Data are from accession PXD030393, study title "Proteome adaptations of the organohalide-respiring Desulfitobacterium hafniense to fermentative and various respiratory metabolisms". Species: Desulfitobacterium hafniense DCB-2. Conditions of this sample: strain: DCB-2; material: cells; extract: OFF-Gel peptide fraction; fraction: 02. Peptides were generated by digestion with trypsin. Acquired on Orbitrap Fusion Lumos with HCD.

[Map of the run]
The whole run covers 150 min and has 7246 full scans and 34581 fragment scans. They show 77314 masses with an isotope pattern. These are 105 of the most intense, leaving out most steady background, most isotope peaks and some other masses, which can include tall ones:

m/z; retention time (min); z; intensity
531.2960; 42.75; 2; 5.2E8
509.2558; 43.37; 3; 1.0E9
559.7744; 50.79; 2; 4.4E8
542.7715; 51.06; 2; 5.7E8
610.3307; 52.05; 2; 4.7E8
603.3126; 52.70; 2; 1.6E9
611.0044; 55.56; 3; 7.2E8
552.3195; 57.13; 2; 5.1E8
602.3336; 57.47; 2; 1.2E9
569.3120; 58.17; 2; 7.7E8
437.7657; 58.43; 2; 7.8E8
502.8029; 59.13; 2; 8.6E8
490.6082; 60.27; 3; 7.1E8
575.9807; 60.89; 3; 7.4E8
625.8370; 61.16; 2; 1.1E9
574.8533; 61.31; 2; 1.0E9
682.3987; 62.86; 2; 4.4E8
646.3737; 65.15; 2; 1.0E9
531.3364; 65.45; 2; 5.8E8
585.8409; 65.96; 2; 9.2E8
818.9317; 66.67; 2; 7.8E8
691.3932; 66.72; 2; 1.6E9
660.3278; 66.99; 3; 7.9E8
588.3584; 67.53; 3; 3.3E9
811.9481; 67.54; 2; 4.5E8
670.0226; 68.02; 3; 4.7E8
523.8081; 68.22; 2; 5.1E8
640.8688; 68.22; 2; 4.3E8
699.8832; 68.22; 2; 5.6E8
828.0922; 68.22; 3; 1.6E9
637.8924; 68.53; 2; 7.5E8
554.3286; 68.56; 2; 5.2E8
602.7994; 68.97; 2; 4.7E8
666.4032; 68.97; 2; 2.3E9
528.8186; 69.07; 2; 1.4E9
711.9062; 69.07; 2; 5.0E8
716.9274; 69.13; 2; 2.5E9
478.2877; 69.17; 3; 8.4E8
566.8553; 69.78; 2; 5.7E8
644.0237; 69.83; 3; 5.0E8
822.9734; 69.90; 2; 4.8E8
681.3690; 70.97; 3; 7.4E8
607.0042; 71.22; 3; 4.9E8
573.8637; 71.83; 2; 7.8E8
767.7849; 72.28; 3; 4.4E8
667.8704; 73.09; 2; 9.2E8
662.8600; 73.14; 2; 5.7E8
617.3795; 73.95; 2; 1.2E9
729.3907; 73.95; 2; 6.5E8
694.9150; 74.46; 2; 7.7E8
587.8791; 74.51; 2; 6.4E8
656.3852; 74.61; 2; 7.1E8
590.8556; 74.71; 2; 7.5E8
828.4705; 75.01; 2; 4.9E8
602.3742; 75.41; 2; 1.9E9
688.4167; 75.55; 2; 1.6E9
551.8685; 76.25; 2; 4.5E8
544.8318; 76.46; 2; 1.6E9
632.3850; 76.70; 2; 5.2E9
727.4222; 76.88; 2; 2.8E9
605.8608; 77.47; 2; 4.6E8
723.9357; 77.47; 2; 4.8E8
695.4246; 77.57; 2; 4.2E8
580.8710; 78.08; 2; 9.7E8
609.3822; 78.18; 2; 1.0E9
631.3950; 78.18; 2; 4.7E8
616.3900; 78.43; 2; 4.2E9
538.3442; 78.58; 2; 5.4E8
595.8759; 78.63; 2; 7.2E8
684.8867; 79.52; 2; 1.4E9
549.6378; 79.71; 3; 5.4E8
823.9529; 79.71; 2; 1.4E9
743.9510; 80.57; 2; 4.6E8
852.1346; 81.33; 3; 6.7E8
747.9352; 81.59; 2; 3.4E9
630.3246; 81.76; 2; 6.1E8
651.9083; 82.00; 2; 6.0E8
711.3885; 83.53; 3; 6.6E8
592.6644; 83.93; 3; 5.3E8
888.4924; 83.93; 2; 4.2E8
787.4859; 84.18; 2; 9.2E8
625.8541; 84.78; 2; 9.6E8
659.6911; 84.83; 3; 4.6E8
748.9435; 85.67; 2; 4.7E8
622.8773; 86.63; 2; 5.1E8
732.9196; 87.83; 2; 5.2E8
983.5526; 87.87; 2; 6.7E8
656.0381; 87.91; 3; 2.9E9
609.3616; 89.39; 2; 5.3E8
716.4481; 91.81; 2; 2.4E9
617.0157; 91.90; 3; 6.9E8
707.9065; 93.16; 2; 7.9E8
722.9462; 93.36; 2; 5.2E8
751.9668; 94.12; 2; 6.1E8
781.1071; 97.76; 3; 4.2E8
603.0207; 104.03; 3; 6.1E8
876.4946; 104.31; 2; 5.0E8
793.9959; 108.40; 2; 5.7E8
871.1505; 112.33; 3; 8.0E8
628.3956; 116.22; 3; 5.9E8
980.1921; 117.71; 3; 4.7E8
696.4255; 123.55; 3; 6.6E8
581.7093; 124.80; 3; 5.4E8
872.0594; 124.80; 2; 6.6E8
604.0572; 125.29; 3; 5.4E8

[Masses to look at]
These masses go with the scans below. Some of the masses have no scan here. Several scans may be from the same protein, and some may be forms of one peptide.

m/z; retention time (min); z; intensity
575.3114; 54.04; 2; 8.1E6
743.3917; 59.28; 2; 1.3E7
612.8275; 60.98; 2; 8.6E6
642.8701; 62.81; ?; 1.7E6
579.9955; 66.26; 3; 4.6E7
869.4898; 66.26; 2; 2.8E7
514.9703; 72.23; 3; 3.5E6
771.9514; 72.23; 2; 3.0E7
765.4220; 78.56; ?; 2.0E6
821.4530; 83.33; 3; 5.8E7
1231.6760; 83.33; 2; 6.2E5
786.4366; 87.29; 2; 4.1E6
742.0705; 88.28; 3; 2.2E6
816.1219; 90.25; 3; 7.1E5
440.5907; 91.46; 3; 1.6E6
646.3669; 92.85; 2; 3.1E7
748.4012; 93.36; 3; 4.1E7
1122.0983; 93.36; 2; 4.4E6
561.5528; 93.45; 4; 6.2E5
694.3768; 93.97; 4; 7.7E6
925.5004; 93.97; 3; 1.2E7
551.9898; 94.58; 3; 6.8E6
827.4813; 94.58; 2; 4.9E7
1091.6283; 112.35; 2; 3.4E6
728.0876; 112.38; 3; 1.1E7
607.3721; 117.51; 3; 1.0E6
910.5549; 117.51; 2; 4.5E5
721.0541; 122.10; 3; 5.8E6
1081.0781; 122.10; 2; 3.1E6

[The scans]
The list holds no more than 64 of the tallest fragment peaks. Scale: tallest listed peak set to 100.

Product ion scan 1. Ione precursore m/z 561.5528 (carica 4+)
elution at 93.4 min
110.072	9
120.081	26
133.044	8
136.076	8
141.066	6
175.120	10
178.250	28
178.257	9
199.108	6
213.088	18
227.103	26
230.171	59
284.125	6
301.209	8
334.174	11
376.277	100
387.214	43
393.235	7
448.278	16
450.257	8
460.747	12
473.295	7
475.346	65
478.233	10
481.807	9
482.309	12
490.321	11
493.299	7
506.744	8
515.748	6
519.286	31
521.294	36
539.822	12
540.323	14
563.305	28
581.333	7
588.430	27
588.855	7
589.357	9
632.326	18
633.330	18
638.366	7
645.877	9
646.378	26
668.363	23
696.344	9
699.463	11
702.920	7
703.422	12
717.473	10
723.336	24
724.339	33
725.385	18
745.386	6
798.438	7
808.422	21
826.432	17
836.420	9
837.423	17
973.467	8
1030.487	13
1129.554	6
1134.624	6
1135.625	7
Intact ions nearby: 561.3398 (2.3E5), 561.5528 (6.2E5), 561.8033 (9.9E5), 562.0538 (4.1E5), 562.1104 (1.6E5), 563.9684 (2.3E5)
Fragment ions: y1 at 376.277 | y2 at 475.346 | y3 at 588.430 | y4 at 717.473 | b1 at 393.235 | b2 at 450.257 | b3 at 521.294 | b4 at 668.363 | b5 at 725.385 | b6 at 826.432 | b7 at 973.467 | b8 at 1030.487 | b9 at 1129.554 | y4-H2O at 699.463 | b6-H2O at 808.422 | a3 at 493.299 | a6 at 798.438 | int(GPE) at 284.125 | immonium F at 120.081 | immonium Y at 136.076 | tag ion at 230.171
Interpretation: [TMT6plex]-YGAFGTM[Oxidation]GVGEGGPELVK[TMT6plex], very strong
From: Aconitate hydratase domain protein (Dhaf_1133, B8FZW9)

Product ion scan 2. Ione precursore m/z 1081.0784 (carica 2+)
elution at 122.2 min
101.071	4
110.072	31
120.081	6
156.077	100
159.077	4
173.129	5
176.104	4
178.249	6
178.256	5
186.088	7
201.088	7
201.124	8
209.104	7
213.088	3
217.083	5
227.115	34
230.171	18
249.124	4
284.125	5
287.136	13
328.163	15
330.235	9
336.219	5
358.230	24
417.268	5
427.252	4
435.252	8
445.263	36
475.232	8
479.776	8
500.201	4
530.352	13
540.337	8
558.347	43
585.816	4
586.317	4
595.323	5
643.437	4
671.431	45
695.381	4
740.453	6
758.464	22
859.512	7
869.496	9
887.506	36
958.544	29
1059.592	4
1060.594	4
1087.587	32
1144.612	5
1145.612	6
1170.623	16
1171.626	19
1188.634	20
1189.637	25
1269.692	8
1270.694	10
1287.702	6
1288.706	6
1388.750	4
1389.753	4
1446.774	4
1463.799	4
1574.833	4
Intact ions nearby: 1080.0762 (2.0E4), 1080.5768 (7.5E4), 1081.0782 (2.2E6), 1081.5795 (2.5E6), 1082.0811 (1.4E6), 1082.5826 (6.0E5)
Fragment ions: y1 at 156.077 | y2 at 227.115 | y3 at 328.163 | y4 at 475.232 | b1 at 358.230 | b2 at 445.263 | b3 at 558.347 | b4 at 671.431 | b5 at 758.464 | b6 at 887.506 | b7 at 958.544 | b8 at 1087.587 | b9 at 1188.634 | b10 at 1287.702 | b11 at 1388.750 | y2-H2O at 209.104 | b2-H2O at 427.252 | b3-H2O at 540.337 | b5-H2O at 740.453 | b6-H2O at 869.496 | b9-H2O at 1170.623 | b10-H2O at 1269.692 | a1 at 330.235 | a2 at 417.268 | a3 at 530.352 | a4 at 643.437 | a6 at 859.512 | a8 at 1059.592 | int(TG) at 159.077 | int(SI-CO) at 173.129 | int(GQ) at 186.088 | int(EA) at 201.088 | int(SI) at 201.124 | int(SE) at 217.083 | int(FT) at 249.124 | int(TGQ) at 287.136 | immonium Q at 101.071 | immonium H at 110.072 | immonium F at 120.081 | tag ion at 230.171 | a8 13C at 1060.594 | b9-H2O 13C at 1171.626 | b9 13C at 1189.637 | b10-H2O 13C at 1270.694 | b10 13C at 1288.706 | b11 13C at 1389.753
Interpretation: [TMT6plex]-QSIISEAETVTGQLFTAH, very strong
From: Aconitate hydratase domain protein (Dhaf_1133, B8FZW9)

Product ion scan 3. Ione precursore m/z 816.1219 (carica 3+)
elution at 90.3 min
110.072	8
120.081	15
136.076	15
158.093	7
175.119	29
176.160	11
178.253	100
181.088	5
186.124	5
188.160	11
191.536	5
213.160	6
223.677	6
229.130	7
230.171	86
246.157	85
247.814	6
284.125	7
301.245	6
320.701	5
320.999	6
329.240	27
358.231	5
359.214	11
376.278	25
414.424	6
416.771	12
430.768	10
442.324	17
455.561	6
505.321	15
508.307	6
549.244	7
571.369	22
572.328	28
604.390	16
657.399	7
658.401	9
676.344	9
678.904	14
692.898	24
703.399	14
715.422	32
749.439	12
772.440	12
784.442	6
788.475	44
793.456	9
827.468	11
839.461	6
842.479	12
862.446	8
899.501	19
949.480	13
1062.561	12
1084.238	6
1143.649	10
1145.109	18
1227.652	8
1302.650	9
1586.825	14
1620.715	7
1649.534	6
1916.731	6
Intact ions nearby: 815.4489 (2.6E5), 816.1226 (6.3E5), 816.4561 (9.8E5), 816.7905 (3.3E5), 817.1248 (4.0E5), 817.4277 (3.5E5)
Fragment ions: y1 at 175.119 | y2 at 246.157 | y6 at 676.344 | y8 at 862.446 | y9 at 949.480 | y10 at 1062.561 | y15 at 1586.825 | b1 at 359.214 | b4++ at 430.768 | b7 at 1143.649 | b7++ at 572.328 | b9++ at 692.898 | b10++ at 749.439 | y1-NH3 at 158.093 | y2-NH3 at 229.130 | b11-NH3++ at 784.442 | b12-H2O++ at 827.468 | int(PGE) at 284.125 | tag ion at 230.171
Interpretation: [TMT6plex]-EGSK[TMT6plex]PGELQISSVALMDAR, very strong
From: Aconitate hydratase domain protein (Dhaf_1133, B8FZW9)

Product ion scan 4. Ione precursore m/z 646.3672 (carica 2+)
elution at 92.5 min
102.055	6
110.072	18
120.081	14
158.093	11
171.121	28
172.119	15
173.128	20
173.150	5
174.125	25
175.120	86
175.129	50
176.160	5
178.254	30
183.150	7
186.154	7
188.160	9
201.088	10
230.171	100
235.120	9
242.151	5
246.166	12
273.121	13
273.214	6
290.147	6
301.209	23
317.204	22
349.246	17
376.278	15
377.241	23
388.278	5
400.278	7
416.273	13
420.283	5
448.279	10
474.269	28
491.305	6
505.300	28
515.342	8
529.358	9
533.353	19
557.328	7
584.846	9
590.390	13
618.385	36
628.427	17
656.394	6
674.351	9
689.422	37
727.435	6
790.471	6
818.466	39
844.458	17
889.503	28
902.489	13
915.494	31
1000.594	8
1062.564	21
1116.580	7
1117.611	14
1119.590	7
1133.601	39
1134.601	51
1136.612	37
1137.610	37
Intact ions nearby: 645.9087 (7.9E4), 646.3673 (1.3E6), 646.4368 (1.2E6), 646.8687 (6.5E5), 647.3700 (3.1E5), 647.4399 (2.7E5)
Fragment ions: y1 at 175.120 | y2 at 290.147 | y4 at 474.269 | y6 at 674.351 | y8 at 844.458 | y9 at 915.494 | b1 at 377.241 | b2 at 448.279 | b3 at 505.300 | b4 at 618.385 | b5 at 689.422 | b6 at 818.466 | b7 at 889.503 | b9 at 1117.611 | y1-NH3 at 158.093 | y2-NH3 at 273.121 | a1 at 349.246 | a2 at 420.283 | a4 at 590.390 | a6 at 790.471 | int(AGI) at 242.151 | immonium E at 102.055 | immonium F at 120.081 | tag ion at 230.171
Interpretation: [TMT6plex]-FAGIAEAIDR, very strong
From: Methyl-accepting chemotaxis sensory transducer (Dhaf_0283, B8G0T2)

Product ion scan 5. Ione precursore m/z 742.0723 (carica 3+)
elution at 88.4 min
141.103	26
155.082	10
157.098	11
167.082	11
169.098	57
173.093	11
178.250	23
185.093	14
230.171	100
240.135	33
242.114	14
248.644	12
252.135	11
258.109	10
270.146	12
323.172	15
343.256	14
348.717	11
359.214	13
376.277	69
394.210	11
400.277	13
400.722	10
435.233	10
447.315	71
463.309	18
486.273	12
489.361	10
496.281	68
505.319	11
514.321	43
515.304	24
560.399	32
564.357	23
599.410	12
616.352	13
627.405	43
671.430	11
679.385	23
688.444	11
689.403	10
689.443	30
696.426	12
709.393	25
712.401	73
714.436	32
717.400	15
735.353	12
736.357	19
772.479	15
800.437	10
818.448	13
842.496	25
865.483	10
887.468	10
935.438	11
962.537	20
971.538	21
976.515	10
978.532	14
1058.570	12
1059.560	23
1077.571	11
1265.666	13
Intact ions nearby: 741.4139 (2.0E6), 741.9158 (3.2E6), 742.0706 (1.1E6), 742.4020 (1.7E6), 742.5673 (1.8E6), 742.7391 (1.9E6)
Fragment ions: y1 at 376.277 | y2 at 447.315 | y3 at 560.399 | y4 at 689.443 | b1 at 343.256 | b2 at 400.277 | b3 at 514.321 | b4 at 627.405 | b5 at 714.436 | b6 at 842.496 | b7 at 971.538 | b8 at 1058.570 | y4-H2O at 671.430 | y5-CH4SO at 772.479 | b5-H2O at 696.426 | a4 at 599.410 | tag ion at 230.171
Interpretation: [TMT6plex]-LGNISQESSTAAM[Oxidation]EIAK[TMT6plex], very strong
From: Methyl-accepting chemotaxis sensory transducer (Dhaf_0283, B8G0T2)

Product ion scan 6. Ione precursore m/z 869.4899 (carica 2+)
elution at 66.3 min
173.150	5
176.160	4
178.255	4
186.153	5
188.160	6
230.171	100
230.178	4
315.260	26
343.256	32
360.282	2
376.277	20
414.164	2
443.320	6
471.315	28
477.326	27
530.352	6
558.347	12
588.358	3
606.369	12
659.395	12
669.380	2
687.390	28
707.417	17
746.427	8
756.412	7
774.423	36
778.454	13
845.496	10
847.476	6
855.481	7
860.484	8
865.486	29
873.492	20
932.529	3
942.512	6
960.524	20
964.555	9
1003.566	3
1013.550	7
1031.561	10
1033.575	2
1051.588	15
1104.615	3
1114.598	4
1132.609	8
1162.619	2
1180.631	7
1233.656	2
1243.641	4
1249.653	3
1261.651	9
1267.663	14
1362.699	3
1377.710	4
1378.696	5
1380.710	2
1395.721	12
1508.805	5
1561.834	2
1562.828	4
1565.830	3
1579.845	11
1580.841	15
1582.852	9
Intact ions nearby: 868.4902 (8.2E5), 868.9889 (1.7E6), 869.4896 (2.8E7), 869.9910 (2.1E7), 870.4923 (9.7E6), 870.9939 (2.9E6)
Fragment ions: y1 at 376.277 | y2 at 477.326 | y3 at 606.369 | y4 at 707.417 | y5 at 778.454 | y6 at 865.486 | y7 at 964.555 | y8 at 1051.588 | y9 at 1180.631 | y10 at 1267.663 | y11 at 1395.721 | b1 at 343.256 | b2 at 471.315 | b3 at 558.347 | b4 at 687.390 | b5 at 774.423 | b6 at 873.492 | b7 at 960.524 | b8 at 1031.561 | b9 at 1132.609 | b10 at 1261.651 | b11 at 1362.699 | y3-H2O at 588.358 | y6-H2O at 847.476 | y8-H2O at 1033.575 | y9-H2O at 1162.619 | y10-H2O at 1249.653 | y11-H2O at 1377.710 | y11-NH3 at 1378.696 | b4-H2O at 669.380 | b5-H2O at 756.412 | b6-H2O at 855.481 | b7-H2O at 942.512 | b8-H2O at 1013.550 | b9-H2O at 1114.598 | b10-H2O at 1243.641 | a1 at 315.260 | a2 at 443.320 | a3 at 530.352 | a4 at 659.395 | a5 at 746.427 | a6 at 845.496 | a7 at 932.529 | a8 at 1003.566 | a9 at 1104.615 | a10 at 1233.656 | parent-H2O++ at 860.484 | tag ion at 230.171
Interpretation: [TMT6plex]-IQSESVSATETK[TMT6plex], very strong
From: Methyl-accepting chemotaxis sensory transducer (Dhaf_0283, B8G0T2)

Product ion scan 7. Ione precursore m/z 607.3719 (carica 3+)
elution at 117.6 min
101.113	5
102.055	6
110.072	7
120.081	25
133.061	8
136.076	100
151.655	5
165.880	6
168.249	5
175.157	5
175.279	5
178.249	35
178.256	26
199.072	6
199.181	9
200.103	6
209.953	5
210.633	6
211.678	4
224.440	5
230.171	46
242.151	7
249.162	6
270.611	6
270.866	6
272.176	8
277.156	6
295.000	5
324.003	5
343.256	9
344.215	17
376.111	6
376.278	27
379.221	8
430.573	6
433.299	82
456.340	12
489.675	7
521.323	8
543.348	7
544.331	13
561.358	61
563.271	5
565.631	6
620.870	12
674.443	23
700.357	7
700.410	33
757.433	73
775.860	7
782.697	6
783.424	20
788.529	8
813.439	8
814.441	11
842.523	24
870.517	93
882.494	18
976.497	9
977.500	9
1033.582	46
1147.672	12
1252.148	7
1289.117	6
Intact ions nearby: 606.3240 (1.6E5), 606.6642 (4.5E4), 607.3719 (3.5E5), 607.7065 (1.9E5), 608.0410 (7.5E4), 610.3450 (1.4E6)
Fragment ions: y1 at 376.278 | y2 at 433.299 | y3 at 561.358 | y4 at 674.443 | b1 at 343.256 | b2 at 456.340 | b4 at 700.410 | b5 at 757.433 | b6 at 870.517 | b7 at 1033.582 | y3-H2O at 543.348 | y3-NH3 at 544.331 | a6 at 842.523 | int(IQ) at 242.151 | int(IY-CO) at 249.162 | int(IY) at 277.156 | immonium E at 102.055 | immonium Y at 136.076 | tag ion at 230.171
Interpretation: [TMT6plex]-LIEN[Deamidated]GIYLIQGK[TMT6plex], very strong
From: Aconitate hydratase domain protein (Dhaf_1133, B8FZW9)

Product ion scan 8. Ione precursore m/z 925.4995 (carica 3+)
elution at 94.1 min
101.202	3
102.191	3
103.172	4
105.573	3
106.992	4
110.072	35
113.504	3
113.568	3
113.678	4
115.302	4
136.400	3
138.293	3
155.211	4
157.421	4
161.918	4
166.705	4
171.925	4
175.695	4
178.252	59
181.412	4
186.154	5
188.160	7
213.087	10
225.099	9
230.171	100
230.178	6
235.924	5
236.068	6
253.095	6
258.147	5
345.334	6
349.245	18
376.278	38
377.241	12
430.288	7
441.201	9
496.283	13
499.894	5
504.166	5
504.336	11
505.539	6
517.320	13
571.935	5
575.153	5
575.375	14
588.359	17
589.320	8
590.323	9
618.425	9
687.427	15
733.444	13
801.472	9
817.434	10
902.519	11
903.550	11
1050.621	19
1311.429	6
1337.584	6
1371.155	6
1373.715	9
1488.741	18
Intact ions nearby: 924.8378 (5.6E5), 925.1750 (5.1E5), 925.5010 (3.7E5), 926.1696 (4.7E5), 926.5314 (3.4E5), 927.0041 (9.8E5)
Fragment ions: y1 at 376.278 | y2 at 504.336 | y3 at 575.375 | y5 at 733.444 | y7 at 903.550 | y8 at 1050.621 | b2 at 430.288 | b3 at 517.320 | b4 at 588.359 | b5 at 687.427 | b7 at 801.472 | b8 at 902.519 | b12 at 1373.715 | b13 at 1488.741 | int(SAV) at 258.147 | immonium H at 110.072 | tag ion at 230.171
Interpretation: [TMT6plex]-SLSAVGGTINEDDHVFGLSAAQK[TMT6plex], very strong
From: Aconitate hydratase domain protein (Dhaf_1133, B8FZW9)

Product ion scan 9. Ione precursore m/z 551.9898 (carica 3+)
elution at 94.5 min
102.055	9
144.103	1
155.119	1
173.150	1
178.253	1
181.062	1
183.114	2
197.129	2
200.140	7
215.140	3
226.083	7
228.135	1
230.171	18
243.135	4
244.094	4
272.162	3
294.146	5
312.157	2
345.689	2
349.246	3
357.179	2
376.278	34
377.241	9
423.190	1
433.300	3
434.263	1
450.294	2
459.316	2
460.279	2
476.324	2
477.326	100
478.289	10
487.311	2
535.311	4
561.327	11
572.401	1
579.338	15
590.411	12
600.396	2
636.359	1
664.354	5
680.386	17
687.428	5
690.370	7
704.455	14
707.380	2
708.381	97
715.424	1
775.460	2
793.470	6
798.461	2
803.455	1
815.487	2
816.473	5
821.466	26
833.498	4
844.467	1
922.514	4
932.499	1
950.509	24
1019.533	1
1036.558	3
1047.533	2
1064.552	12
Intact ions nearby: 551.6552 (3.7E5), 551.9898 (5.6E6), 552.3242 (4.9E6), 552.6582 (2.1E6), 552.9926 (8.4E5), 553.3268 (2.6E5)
Fragment ions: y1 at 376.278 | y2 at 477.326 | y3 at 590.411 | y4 at 704.455 | y5 at 833.498 | b1 at 377.241 | b2 at 478.289 | b3 at 579.338 | b4 at 708.381 | b5 at 821.466 | b6 at 950.509 | b7 at 1064.552 | y2-H2O at 459.316 | y3-H2O at 572.401 | y4-NH3 at 687.428 | y5-H2O at 815.487 | y5-NH3 at 816.473 | b2-H2O at 460.279 | b3-H2O at 561.327 | b4-H2O at 690.370 | b5-H2O at 803.455 | b6-H2O at 932.499 | b7-NH3 at 1047.533 | a1 at 349.246 | a2 at 450.294 | a4 at 680.386 | a5 at 793.470 | a6 at 922.514 | a7 at 1036.558 | int(IT-H2O) at 197.129 | int(NI-CO) at 200.140 | int(IT) at 215.140 | int(EN-H2O) at 226.083 | int(NI) at 228.135 | int(EI) at 243.135 | int(EN) at 244.094 | int(IEN) at 357.179 | immonium E at 102.055 | tag ion at 230.171
Interpretation: [TMT6plex]-FTTEIENITK[TMT6plex], very strong
From: Methyl-accepting chemotaxis sensory transducer (Dhaf_0283, B8G0T2)

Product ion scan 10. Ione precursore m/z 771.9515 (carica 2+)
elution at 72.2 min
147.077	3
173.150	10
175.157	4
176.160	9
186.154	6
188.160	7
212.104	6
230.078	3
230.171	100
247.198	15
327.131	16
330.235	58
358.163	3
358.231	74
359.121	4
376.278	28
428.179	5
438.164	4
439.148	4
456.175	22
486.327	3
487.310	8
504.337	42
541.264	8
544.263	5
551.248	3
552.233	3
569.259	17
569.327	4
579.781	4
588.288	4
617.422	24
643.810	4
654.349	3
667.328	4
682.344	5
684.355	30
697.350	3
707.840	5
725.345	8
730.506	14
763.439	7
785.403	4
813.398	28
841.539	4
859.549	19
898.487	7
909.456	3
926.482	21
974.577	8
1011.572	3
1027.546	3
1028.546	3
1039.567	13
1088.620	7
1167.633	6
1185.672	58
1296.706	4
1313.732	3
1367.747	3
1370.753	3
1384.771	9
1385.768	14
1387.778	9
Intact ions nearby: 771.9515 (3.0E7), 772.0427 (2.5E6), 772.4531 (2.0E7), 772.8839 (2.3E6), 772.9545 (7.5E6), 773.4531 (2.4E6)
Fragment ions: y1 at 376.278 | y2 at 504.337 | y3 at 617.422 | y4 at 730.506 | y5 at 859.549 | y6 at 974.577 | y7 at 1088.620 | y8 at 1185.672 | b1 at 358.231 | b3 at 569.327 | b4 at 684.355 | b5 at 813.398 | b6 at 926.482 | b7 at 1039.567 | b8 at 1167.633 | y2-H2O at 486.327 | y2-NH3 at 487.310 | y5-H2O at 841.539 | b4-NH3 at 667.328 | b6-NH3 at 909.456 | a1 at 330.235 | a5 at 785.403 | a6 at 898.487 | a7 at 1011.572 | parent-NH3++ at 763.439 | int(PN) at 212.104 | int(ND) at 230.078 | int(PND) at 327.131 | int(DEL) at 358.163 | int(NDE) at 359.121 | int(PNDE) at 456.175 | int(PNDEL) at 569.259 | int(PNDELI) at 682.344 | tag ion at 230.171
Interpretation: [TMT6plex]-QPNDELIQK[TMT6plex], very strong
From: Methyl-accepting chemotaxis sensory transducer (Dhaf_0283, B8G0T2)

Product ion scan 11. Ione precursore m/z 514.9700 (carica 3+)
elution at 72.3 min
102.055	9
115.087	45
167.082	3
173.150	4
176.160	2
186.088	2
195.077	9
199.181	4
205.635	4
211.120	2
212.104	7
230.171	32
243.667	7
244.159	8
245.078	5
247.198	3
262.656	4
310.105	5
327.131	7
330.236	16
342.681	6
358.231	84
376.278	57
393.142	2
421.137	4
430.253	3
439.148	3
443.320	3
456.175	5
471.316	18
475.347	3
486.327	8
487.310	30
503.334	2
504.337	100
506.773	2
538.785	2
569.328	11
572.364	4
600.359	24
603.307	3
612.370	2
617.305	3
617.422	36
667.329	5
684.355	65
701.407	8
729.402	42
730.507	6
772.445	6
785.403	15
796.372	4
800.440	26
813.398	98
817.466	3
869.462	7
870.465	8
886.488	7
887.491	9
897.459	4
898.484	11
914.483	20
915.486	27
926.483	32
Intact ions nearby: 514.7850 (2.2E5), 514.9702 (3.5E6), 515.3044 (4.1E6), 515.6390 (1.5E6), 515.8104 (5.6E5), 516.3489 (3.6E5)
The same neutral mass as scan 10, at another charge and at about the same time. Shared peaks include that scan's b3, b4, b5, b6, y1, y2, y3 and y4.
Fragment ions: y1 at 376.278 | y2 at 504.337 | y3 at 617.422 | y4 at 730.507 | b1 at 358.231 | b3 at 569.328 | b4 at 684.355 | b5 at 813.398 | b6 at 926.483 | y2-H2O at 486.327 | y2-NH3 at 487.310 | y2-NH3++ at 244.159 | b4-NH3 at 667.329 | b5-NH3 at 796.372 | a1 at 330.236 | a5 at 785.403 | a6 at 898.484 | int(PN) at 212.104 | int(DE) at 245.078 | int(PND) at 327.131 | int(PNDE) at 456.175 | immonium E at 102.055 | tag ion at 230.171
Interpretation: [TMT6plex]-QPNDELIQK[TMT6plex], very strong
From: Methyl-accepting chemotaxis sensory transducer (Dhaf_0283, B8G0T2)

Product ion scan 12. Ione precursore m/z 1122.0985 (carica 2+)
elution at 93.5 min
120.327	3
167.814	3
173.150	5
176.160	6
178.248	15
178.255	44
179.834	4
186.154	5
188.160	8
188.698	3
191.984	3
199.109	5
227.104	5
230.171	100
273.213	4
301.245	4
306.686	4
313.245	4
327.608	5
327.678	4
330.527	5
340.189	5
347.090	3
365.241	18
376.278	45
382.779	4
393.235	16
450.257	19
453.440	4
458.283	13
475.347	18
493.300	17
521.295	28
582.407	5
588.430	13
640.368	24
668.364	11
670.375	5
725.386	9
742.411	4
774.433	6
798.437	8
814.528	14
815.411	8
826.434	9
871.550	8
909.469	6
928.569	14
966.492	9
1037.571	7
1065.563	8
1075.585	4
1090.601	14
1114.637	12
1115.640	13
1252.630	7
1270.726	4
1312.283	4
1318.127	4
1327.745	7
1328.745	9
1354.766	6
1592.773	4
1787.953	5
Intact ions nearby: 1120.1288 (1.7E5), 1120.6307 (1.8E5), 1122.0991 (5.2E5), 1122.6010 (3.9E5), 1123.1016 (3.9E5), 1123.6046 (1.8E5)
Same neutral mass as scan 1, in a different charge state and at about the same time. Shared peaks include that scan's b2, b3, b4, b5, b6, y1, y2 and y3.
Fragment ions: y1 at 376.278 | y2 at 475.347 | y3 at 588.430 | y5 at 814.528 | y6 at 871.550 | y7 at 928.569 | y9 at 1114.637 | y11 at 1270.726 | b1 at 393.235 | b2 at 450.257 | b3 at 521.295 | b4 at 668.364 | b5 at 725.386 | b6 at 826.434 | b7-CH4SO at 909.469 | b8-CH4SO at 966.492 | b9-CH4SO at 1065.563 | a1 at 365.241 | a3 at 493.300 | a4 at 640.368 | a6 at 798.437 | int(PEL) at 340.189 | tag ion at 230.171 | y9 13C at 1115.640
Interpretation: [TMT6plex]-YGAFGTM[Oxidation]GVGEGGPELVK[TMT6plex], very strong
From: Aconitate hydratase domain protein (Dhaf_1133, B8FZW9)

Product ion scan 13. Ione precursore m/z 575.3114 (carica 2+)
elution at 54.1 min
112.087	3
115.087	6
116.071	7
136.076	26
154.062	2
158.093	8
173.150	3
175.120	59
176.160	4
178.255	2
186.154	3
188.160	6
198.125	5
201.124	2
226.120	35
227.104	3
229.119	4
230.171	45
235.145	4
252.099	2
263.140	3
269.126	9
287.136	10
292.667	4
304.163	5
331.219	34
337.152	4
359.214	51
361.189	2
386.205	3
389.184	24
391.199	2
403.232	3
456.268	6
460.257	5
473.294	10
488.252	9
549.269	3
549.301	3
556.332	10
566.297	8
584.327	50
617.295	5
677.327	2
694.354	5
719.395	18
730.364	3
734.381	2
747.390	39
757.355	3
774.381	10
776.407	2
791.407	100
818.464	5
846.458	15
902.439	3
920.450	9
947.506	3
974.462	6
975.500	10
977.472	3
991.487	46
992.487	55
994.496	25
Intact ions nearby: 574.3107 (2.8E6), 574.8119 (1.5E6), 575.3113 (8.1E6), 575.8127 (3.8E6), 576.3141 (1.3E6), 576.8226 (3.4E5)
Fragment ions: y1 at 175.120 | y2 at 304.163 | y3 at 403.232 | y4 at 566.297 | y5 at 694.354 | y6 at 791.407 | b1 at 359.214 | b2 at 456.268 | b3 at 584.327 | b4 at 747.390 | b5 at 846.458 | b6 at 975.500 | y1-NH3 at 158.093 | y2-NH3 at 287.136 | y3-NH3 at 386.205 | y4-NH3 at 549.269 | y5-NH3 at 677.327 | y6-NH3 at 774.381 | b4-NH3 at 730.364 | a1 at 331.219 | a3 at 556.332 | a4 at 719.395 | a5 at 818.464 | a6 at 947.506 | int(PQ-CO) at 198.125 | int(VE-CO) at 201.124 | int(PQ) at 226.120 | int(VE) at 229.119 | int(YV-CO) at 235.145 | int(YV) at 263.140 | int(PQY) at 389.184 | int(QYV) at 391.199 | int(PQYV) at 488.252 | int(PQYVE) at 617.295 | immonium R-NH3 at 112.087 | immonium Y at 136.076 | tag ion at 230.171
Interpretation: [TMT6plex]-EPQYVER, very strong
From: Aconitate hydratase domain protein (Dhaf_1133, B8FZW9)

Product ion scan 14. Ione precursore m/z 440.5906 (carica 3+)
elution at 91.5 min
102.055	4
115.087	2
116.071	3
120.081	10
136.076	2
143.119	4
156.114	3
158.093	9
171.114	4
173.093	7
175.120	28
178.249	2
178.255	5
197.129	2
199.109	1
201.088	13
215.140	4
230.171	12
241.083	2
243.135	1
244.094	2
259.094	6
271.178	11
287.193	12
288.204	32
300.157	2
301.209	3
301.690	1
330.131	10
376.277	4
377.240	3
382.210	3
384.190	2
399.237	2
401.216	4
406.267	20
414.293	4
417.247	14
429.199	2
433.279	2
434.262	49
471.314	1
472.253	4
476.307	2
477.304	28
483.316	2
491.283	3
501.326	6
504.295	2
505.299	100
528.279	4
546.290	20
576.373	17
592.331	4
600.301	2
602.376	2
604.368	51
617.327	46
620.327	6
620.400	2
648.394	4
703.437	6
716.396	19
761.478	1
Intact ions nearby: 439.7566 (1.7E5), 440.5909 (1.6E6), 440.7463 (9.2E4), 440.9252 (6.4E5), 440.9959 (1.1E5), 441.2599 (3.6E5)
Fragment ions: y1 at 175.120 | y2 at 288.204 | y3 at 417.247 | y4 at 546.290 | y5 at 617.327 | y6 at 716.396 | b1 at 287.193 | b2 at 434.262 | b3 at 505.299 | b4 at 604.368 | b5 at 703.437 | y1-NH3 at 158.093 | y2-NH3 at 271.178 | y3-H2O at 399.237 | y4-H2O at 528.279 | y5-NH3 at 600.301 | a2 at 406.267 | a3 at 477.304 | a4 at 576.373 | int(AV-CO) at 143.119 | int(AV) at 171.114 | int(AE-CO) at 173.093 | int(AE) at 201.088 | int(EI-CO) at 215.140 | int(EE-H2O) at 241.083 | int(EI) at 243.135 | int(EE) at 259.094 | int(VAE) at 300.157 | int(AEE) at 330.131 | int(VAEE) at 429.199 | immonium E at 102.055 | immonium F at 120.081 | tag ion at 230.171
Interpretation: [TMT6plex]-GFAVVAEEIR, moderate; alternatively [TMT6plex]-GFGIVAEEIR, very weak
More than one peptide fits the precursor and some of the fragments.
From: Methyl-accepting chemotaxis sensory transducer (Dhaf_0283, B8G0T2), if the peptide is right

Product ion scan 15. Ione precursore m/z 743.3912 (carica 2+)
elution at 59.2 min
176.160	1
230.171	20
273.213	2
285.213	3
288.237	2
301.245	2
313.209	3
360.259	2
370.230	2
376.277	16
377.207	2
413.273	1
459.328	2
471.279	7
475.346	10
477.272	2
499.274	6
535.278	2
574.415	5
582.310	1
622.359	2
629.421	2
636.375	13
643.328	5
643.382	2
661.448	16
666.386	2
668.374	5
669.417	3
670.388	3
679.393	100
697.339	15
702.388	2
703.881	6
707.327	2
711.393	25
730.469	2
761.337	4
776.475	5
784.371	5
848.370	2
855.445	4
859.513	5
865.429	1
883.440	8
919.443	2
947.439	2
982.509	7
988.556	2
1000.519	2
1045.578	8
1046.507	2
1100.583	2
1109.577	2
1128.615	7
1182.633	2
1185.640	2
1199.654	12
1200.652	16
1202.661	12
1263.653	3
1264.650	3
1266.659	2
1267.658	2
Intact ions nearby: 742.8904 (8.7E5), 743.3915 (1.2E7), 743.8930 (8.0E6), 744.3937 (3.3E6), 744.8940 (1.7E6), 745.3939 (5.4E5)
Fragment ions: y1 at 376.277 | y2 at 475.346 | y3 at 574.415 | y4 at 661.448 | y5 at 776.475 | y8 at 1109.577 | b1 at 377.207 | y6-CH4SO at 859.513 | y7-CH4SO at 988.556 | y8-CH4SO at 1045.578 | b2-CH4SO at 370.230 | b3-CH4SO at 499.274 | b5-CH4SO at 761.337 | b6-CH4SO at 848.370 | b7-CH4SO at 947.439 | b8-CH4SO at 1046.507 | a3 at 535.278 | parent-CH4SO++ at 711.393 | tag ion at 230.171
Interpretation: [TMT6plex]-M[Oxidation]GEM[Oxidation]DSVVK[TMT6plex], strong
From: Methyl-accepting chemotaxis sensory transducer (Dhaf_0283, B8G0T2)

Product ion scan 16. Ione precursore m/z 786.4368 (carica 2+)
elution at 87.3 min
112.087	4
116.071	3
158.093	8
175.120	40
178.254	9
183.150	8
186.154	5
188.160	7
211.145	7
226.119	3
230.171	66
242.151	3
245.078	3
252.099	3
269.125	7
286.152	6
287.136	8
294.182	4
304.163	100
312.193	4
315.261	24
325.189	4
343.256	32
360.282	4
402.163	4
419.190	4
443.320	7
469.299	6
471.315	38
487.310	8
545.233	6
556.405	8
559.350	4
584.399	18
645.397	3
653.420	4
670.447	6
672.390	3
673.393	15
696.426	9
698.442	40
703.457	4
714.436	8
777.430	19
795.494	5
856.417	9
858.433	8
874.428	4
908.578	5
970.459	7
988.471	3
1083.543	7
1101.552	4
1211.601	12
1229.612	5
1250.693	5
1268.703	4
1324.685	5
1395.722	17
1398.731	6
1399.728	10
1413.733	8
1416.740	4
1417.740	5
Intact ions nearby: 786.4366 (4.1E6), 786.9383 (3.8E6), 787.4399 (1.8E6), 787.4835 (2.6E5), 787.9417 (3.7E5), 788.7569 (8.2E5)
Fragment ions: no ion series assigned
Interpretation: no confident match

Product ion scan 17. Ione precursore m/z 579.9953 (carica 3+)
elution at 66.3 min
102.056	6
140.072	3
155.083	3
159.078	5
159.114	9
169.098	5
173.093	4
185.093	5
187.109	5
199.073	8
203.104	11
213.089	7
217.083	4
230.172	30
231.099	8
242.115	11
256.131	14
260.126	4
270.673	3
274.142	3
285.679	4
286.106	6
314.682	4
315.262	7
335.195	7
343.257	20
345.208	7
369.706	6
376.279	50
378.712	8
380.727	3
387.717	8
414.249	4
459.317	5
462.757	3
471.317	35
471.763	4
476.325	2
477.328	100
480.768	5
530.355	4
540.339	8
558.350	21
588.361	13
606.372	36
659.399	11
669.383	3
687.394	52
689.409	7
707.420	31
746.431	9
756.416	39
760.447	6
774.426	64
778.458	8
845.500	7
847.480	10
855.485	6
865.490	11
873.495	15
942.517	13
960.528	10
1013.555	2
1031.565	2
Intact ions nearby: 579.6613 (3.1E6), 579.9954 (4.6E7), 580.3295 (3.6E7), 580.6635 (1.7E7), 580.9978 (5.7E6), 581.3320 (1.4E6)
The same neutral mass as scan 6, in a different charge state and at about the same time. Recurring here: that scan's b7, b8, y1, y2, y3, y4, y5 and y6.
Fragment ions: y1 at 376.279 | y2 at 477.328 | y3 at 606.372 | y4 at 707.420 | y5 at 778.458 | y6 at 865.490 | b1 at 343.257 | b2 at 471.317 | b3 at 558.350 | b4 at 687.394 | b5 at 774.426 | b6 at 873.495 | b7 at 960.528 | b8 at 1031.565 | y2-H2O at 459.317 | y3-H2O at 588.361 | y4-H2O at 689.409 | y4-H2O++ at 345.208 | y5-H2O at 760.447 | y5-H2O++ at 380.727 | y6-H2O at 847.480 | b3-H2O at 540.339 | b4-H2O at 669.383 | b5-H2O at 756.416 | b6-H2O at 855.485 | b7-H2O at 942.517 | b8-H2O at 1013.555 | a1 at 315.262 | a3 at 530.355 | a4 at 659.399 | a5 at 746.431 | a6 at 845.500 | int(AT-H2O) at 155.083 | int(SA) at 159.078 | int(SV-CO) at 159.114 | int(SV-H2O) at 169.098 | int(AT) at 173.093 | int(SV) at 187.109 | int(SE-H2O) at 199.073 | int(TE-CO) at 203.104 | int(TE-H2O) at 213.089 | int(SE) at 217.083 | int(TE) at 231.099 | int(SAT-H2O) at 242.115 | int(SVS-H2O) at 256.131 | int(SAT) at 260.126 | int(SVS) at 274.142 | immonium E at 102.056 | tag ion at 230.172
Interpretation: [TMT6plex]-IQSESVSATETK[TMT6plex], very strong
From: Methyl-accepting chemotaxis sensory transducer (Dhaf_0283, B8G0T2)

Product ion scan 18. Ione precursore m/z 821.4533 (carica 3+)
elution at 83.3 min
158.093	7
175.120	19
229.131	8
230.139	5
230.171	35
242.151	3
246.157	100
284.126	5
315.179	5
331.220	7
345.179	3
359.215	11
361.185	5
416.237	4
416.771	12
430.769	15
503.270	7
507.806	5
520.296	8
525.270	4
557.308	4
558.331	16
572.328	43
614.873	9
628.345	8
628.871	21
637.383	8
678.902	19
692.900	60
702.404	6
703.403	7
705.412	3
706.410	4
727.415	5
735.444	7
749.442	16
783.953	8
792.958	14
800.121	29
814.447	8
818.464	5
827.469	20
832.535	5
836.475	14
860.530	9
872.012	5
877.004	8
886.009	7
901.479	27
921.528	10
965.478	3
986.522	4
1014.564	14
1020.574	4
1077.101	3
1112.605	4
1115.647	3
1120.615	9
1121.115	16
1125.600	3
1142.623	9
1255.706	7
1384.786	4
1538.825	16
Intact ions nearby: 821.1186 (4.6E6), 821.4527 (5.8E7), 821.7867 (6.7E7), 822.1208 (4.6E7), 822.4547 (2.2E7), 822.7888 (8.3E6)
Compared with scan 3, this peptide measures about 15.99 Da heavier. Shared peaks include that scan's b1, b4++, b7++, b9++, b10++, y1 and y2. Moved by the same mass: that scan's y9 to 965.478.
Fragment ions: y1 at 175.120 | y2 at 246.157 | y3 at 361.185 | y9 at 965.478 | b1 at 359.215 | b2 at 416.237 | b3 at 503.270 | b4 at 860.530 | b4++ at 430.769 | b6++ at 507.806 | b7++ at 572.328 | b8++ at 628.871 | b9 at 1384.786 | b9++ at 692.900 | b10++ at 749.442 | b11++ at 792.958 | b12++ at 836.475 | b13++ at 886.009 | b14++ at 921.528 | y1-NH3 at 158.093 | y2-NH3 at 229.131 | y5-CH4SO at 557.308 | y6-CH4SO at 628.345 | y7-CH4SO at 727.415 | y8-CH4SO at 814.447 | y9-CH4SO at 901.479 | y10-CH4SO at 1014.564 | y11-CH4SO at 1142.623 | y12-CH4SO at 1255.706 | y15-CH4SO at 1538.825 | b11-H2O++ at 783.953 | b12-H2O++ at 827.469 | b13-H2O++ at 877.004 | a1 at 331.220 | a4 at 832.535 | parent-CH4SO+++ at 800.121 | int(LQ) at 242.151 | int(PGE) at 284.126 | int(SSVA) at 345.179 | int(PGELQ) at 525.270 | tag ion at 230.171
Interpretation: [TMT6plex]-EGSK[TMT6plex]PGELQISSVALM[Oxidation]DAR, very strong
From: Aconitate hydratase domain protein (Dhaf_1133, B8FZW9)

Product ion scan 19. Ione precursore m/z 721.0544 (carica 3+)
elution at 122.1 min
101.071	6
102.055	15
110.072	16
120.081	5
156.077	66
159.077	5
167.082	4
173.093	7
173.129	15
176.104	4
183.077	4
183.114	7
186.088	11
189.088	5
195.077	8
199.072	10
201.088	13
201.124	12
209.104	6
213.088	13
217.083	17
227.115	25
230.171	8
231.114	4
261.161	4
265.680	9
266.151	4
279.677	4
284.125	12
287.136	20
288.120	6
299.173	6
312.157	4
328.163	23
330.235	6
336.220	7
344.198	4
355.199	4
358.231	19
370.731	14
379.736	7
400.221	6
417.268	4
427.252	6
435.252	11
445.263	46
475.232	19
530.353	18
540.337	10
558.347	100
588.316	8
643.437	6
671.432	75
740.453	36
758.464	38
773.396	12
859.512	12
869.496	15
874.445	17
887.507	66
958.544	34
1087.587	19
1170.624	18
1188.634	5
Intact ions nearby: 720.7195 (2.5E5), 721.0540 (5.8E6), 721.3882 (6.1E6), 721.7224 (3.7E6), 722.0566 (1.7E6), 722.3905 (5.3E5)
The same neutral mass as scan 2, at another charge and at about the same time. Recurring here: scan 2's b6, b7, b8, b9, y1, y2, y3 and y4.
Fragment ions: y1 at 156.077 | y2 at 227.115 | y3 at 328.163 | y4 at 475.232 | y5 at 588.316 | y7 at 773.396 | y8 at 874.445 | b1 at 358.231 | b2 at 445.263 | b3 at 558.347 | b4 at 671.432 | b5 at 758.464 | b6 at 887.507 | b7 at 958.544 | b8 at 1087.587 | b9 at 1188.634 | y2-H2O at 209.104 | b2-H2O at 427.252 | b3-H2O at 540.337 | b5-H2O at 740.453 | b6-H2O at 869.496 | b9-H2O at 1170.624 | a1 at 330.235 | a2 at 417.268 | a3 at 530.353 | a4 at 643.437 | a6 at 859.512 | int(TG) at 159.077 | int(TA) at 173.093 | int(SI-CO) at 173.129 | int(EA-H2O) at 183.077 | int(SI-H2O) at 183.114 | int(GQ) at 186.088 | int(SE-CO) at 189.088 | int(SE-H2O) at 199.072 | int(EA) at 201.088 | int(SI) at 201.124 | int(SE) at 217.083 | int(LF) at 261.161 | int(TGQ) at 287.136 | int(SEA) at 288.120 | int(GQL) at 299.173 | int(TGQL) at 400.221 | immonium Q at 101.071 | immonium E at 102.055 | immonium H at 110.072 | immonium F at 120.081 | tag ion at 230.171
Interpretation: [TMT6plex]-QSIISEAETVTGQLFTAH, very strong
From: Aconitate hydratase domain protein (Dhaf_1133, B8FZW9)

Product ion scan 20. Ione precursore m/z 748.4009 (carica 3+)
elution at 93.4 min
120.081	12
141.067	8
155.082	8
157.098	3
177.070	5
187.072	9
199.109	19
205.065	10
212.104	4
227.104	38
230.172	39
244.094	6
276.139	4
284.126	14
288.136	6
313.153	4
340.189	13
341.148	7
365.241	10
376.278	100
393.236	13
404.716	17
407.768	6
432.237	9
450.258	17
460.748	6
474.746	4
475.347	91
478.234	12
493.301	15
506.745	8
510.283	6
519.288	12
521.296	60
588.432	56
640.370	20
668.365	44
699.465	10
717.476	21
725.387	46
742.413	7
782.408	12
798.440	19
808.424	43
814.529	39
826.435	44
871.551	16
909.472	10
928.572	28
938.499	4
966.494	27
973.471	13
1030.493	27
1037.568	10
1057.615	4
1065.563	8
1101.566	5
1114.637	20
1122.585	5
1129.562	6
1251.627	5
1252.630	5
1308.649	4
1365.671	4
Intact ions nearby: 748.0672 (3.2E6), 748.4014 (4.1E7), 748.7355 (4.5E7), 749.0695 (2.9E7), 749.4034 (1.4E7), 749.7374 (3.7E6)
Same neutral mass as scan 1, at another charge and at about the same time. The peaks in common include scan 1's b6, b7, b8, b9, y1, y2, y3 and y4.
Fragment ions: y1 at 376.278 | y2 at 475.347 | y3 at 588.432 | y4 at 717.476 | y5 at 814.529 | y5++ at 407.768 | y6 at 871.551 | y7 at 928.572 | y8 at 1057.615 | y9 at 1114.637 | b1 at 393.236 | b2 at 450.258 | b3 at 521.296 | b4 at 668.365 | b5 at 725.387 | b6 at 826.435 | b7 at 973.471 | b8 at 1030.493 | b9 at 1129.562 | y4-H2O at 699.465 | b6-H2O at 808.424 | b7-CH4SO at 909.472 | b8-CH4SO at 966.494 | b9-CH4SO at 1065.563 | b10-CH4SO at 1122.585 | b11-CH4SO at 1251.627 | b12-CH4SO at 1308.649 | b13-CH4SO at 1365.671 | a1 at 365.241 | a3 at 493.301 | a4 at 640.370 | a6 at 798.440 | a9 at 1101.566 | int(GP) at 155.082 | int(GV) at 157.098 | int(M[Oxidation]G-CO) at 177.070 | int(GE) at 187.072 | int(PE-CO) at 199.109 | int(M[Oxidation]G) at 205.065 | int(GGP) at 212.104 | int(PE) at 227.104 | int(GEG) at 244.094 | int(GPE) at 284.126 | int(PEL) at 340.189 | int(EGGP) at 341.148 | immonium F at 120.081 | tag ion at 230.172 | b11-CH4SO 13C at 1252.630
Interpretation: [TMT6plex]-YGAFGTM[Oxidation]GVGEGGPELVK[TMT6plex], very strong
From: Aconitate hydratase domain protein (Dhaf_1133, B8FZW9)

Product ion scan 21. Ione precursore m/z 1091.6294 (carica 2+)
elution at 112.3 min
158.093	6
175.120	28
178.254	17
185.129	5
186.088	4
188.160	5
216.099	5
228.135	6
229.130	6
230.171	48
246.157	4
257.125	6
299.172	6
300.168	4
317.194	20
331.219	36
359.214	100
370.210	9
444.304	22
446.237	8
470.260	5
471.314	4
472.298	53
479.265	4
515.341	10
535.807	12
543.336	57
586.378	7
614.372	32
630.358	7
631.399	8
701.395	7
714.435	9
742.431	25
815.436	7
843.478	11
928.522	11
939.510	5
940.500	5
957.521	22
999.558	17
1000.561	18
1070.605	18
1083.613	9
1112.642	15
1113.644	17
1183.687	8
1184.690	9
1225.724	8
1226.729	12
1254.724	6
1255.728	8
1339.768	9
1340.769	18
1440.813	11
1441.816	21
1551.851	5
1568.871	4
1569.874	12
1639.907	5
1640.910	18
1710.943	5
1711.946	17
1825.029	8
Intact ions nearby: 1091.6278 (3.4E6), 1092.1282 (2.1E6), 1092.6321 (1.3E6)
Fragment ions: y1 at 175.120 | y2 at 246.157 | y3 at 317.194 | y4 at 446.237 | y6 at 630.358 | y7 at 701.395 | y8 at 815.436 | y9 at 928.522 | y10 at 999.558 | y11 at 1112.642 | y12 at 1225.724 | y13 at 1339.768 | y14 at 1440.813 | y15 at 1568.871 | y16 at 1639.907 | y17 at 1710.943 | b1 at 359.214 | b2 at 472.298 | b3 at 543.336 | b4 at 614.372 | b5 at 742.431 | b6 at 843.478 | b7 at 957.521 | b8 at 1070.605 | b9 at 1183.687 | b10 at 1254.724 | y1-NH3 at 158.093 | y2-NH3 at 229.130 | y3-NH3 at 300.168 | y15-NH3 at 1551.851 | b7-H2O at 939.510 | b7-NH3 at 940.500 | a1 at 331.219 | a2 at 444.304 | a3 at 515.341 | a4 at 586.378 | a5 at 714.435 | a10 at 1226.729 | int(IA) at 185.129 | int(NA) at 186.088 | int(TN) at 216.099 | int(NL) at 228.135 | int(NAA) at 257.125 | int(ALN) at 299.172 | int(ALNA) at 370.210 | tag ion at 230.171 | y10 13C at 1000.561 | y11 13C at 1113.644 | b9 13C at 1184.690 | b10 13C at 1255.728
Interpretation: [TMT6plex]-EIAAQTNLLALNAAIEAAR, very strong
From: Methyl-accepting chemotaxis sensory transducer (Dhaf_0283, B8G0T2)

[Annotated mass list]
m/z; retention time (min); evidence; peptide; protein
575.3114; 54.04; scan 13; [TMT6plex]-EPQYVER; Aconitate hydratase domain protein (B8FZW9)
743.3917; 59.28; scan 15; [TMT6plex]-M[Oxidation]GEM[Oxidation]DSVVK[TMT6plex]; Methyl-accepting chemotaxis sensory transducer (B8G0T2)
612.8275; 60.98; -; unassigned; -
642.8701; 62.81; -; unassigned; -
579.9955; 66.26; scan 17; [TMT6plex]-IQSESVSATETK[TMT6plex]; Methyl-accepting chemotaxis sensory transducer (B8G0T2)
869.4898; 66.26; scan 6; [TMT6plex]-IQSESVSATETK[TMT6plex]; Methyl-accepting chemotaxis sensory transducer (B8G0T2)
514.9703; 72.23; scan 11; [TMT6plex]-QPNDELIQK[TMT6plex]; Methyl-accepting chemotaxis sensory transducer (B8G0T2)
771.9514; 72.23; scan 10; [TMT6plex]-QPNDELIQK[TMT6plex]; Methyl-accepting chemotaxis sensory transducer (B8G0T2)
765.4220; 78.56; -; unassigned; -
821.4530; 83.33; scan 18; [TMT6plex]-EGSK[TMT6plex]PGELQISSVALM[Oxidation]DAR; Aconitate hydratase domain protein (B8FZW9)
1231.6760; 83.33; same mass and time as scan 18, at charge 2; [TMT6plex]-EGSK[TMT6plex]PGELQISSVALM[Oxidation]DAR; Aconitate hydratase domain protein (B8FZW9)
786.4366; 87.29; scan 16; unassigned; -
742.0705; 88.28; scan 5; [TMT6plex]-LGNISQESSTAAM[Oxidation]EIAK[TMT6plex]; Methyl-accepting chemotaxis sensory transducer (B8G0T2)
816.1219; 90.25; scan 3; [TMT6plex]-EGSK[TMT6plex]PGELQISSVALMDAR; Aconitate hydratase domain protein (B8FZW9)
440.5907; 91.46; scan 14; [TMT6plex]-GFAVVAEEIR (uncertain); Methyl-accepting chemotaxis sensory transducer (B8G0T2), if the peptide is right
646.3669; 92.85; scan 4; [TMT6plex]-FAGIAEAIDR; Methyl-accepting chemotaxis sensory transducer (B8G0T2)
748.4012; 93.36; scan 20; [TMT6plex]-YGAFGTM[Oxidation]GVGEGGPELVK[TMT6plex]; Aconitate hydratase domain protein (B8FZW9)
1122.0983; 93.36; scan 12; [TMT6plex]-YGAFGTM[Oxidation]GVGEGGPELVK[TMT6plex]; Aconitate hydratase domain protein (B8FZW9)
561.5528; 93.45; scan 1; [TMT6plex]-YGAFGTM[Oxidation]GVGEGGPELVK[TMT6plex]; Aconitate hydratase domain protein (B8FZW9)
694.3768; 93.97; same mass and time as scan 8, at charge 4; [TMT6plex]-SLSAVGGTINEDDHVFGLSAAQK[TMT6plex]; Aconitate hydratase domain protein (B8FZW9)
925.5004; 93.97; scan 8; [TMT6plex]-SLSAVGGTINEDDHVFGLSAAQK[TMT6plex]; Aconitate hydratase domain protein (B8FZW9)
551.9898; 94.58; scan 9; [TMT6plex]-FTTEIENITK[TMT6plex]; Methyl-accepting chemotaxis sensory transducer (B8G0T2)
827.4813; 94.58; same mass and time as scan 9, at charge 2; [TMT6plex]-FTTEIENITK[TMT6plex]; Methyl-accepting chemotaxis sensory transducer (B8G0T2)
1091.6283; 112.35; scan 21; [TMT6plex]-EIAAQTNLLALNAAIEAAR; Methyl-accepting chemotaxis sensory transducer (B8G0T2)
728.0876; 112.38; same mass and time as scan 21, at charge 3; [TMT6plex]-EIAAQTNLLALNAAIEAAR; Methyl-accepting chemotaxis sensory transducer (B8G0T2)
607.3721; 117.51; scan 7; [TMT6plex]-LIEN[Deamidated]GIYLIQGK[TMT6plex]; Aconitate hydratase domain protein (B8FZW9)
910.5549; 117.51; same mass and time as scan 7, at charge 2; [TMT6plex]-LIEN[Deamidated]GIYLIQGK[TMT6plex]; Aconitate hydratase domain protein (B8FZW9)
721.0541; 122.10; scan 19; [TMT6plex]-QSIISEAETVTGQLFTAH; Aconitate hydratase domain protein (B8FZW9)
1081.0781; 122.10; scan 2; [TMT6plex]-QSIISEAETVTGQLFTAH; Aconitate hydratase domain protein (B8FZW9)

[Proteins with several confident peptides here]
- Scans 1, 2, 3, 7, 8, 12, 13, 18, 19 and 20: 6 peptides of Aconitate hydratase domain protein (Dhaf_1133, B8FZW9). These scans cover residues 4-15, 113-135, 172-189, 468-486, 599-605 and 734-751 of its 783 residues.
- Scans 4, 5, 6, 9, 10, 11, 15, 17 and 21: 7 peptides of Methyl-accepting chemotaxis sensory transducer (Dhaf_0283, B8G0T2). These scans cover residues 67-75, 251-267, 365-383, 408-417 and 430-460 of its 541 residues. Scan 14 may belong here too.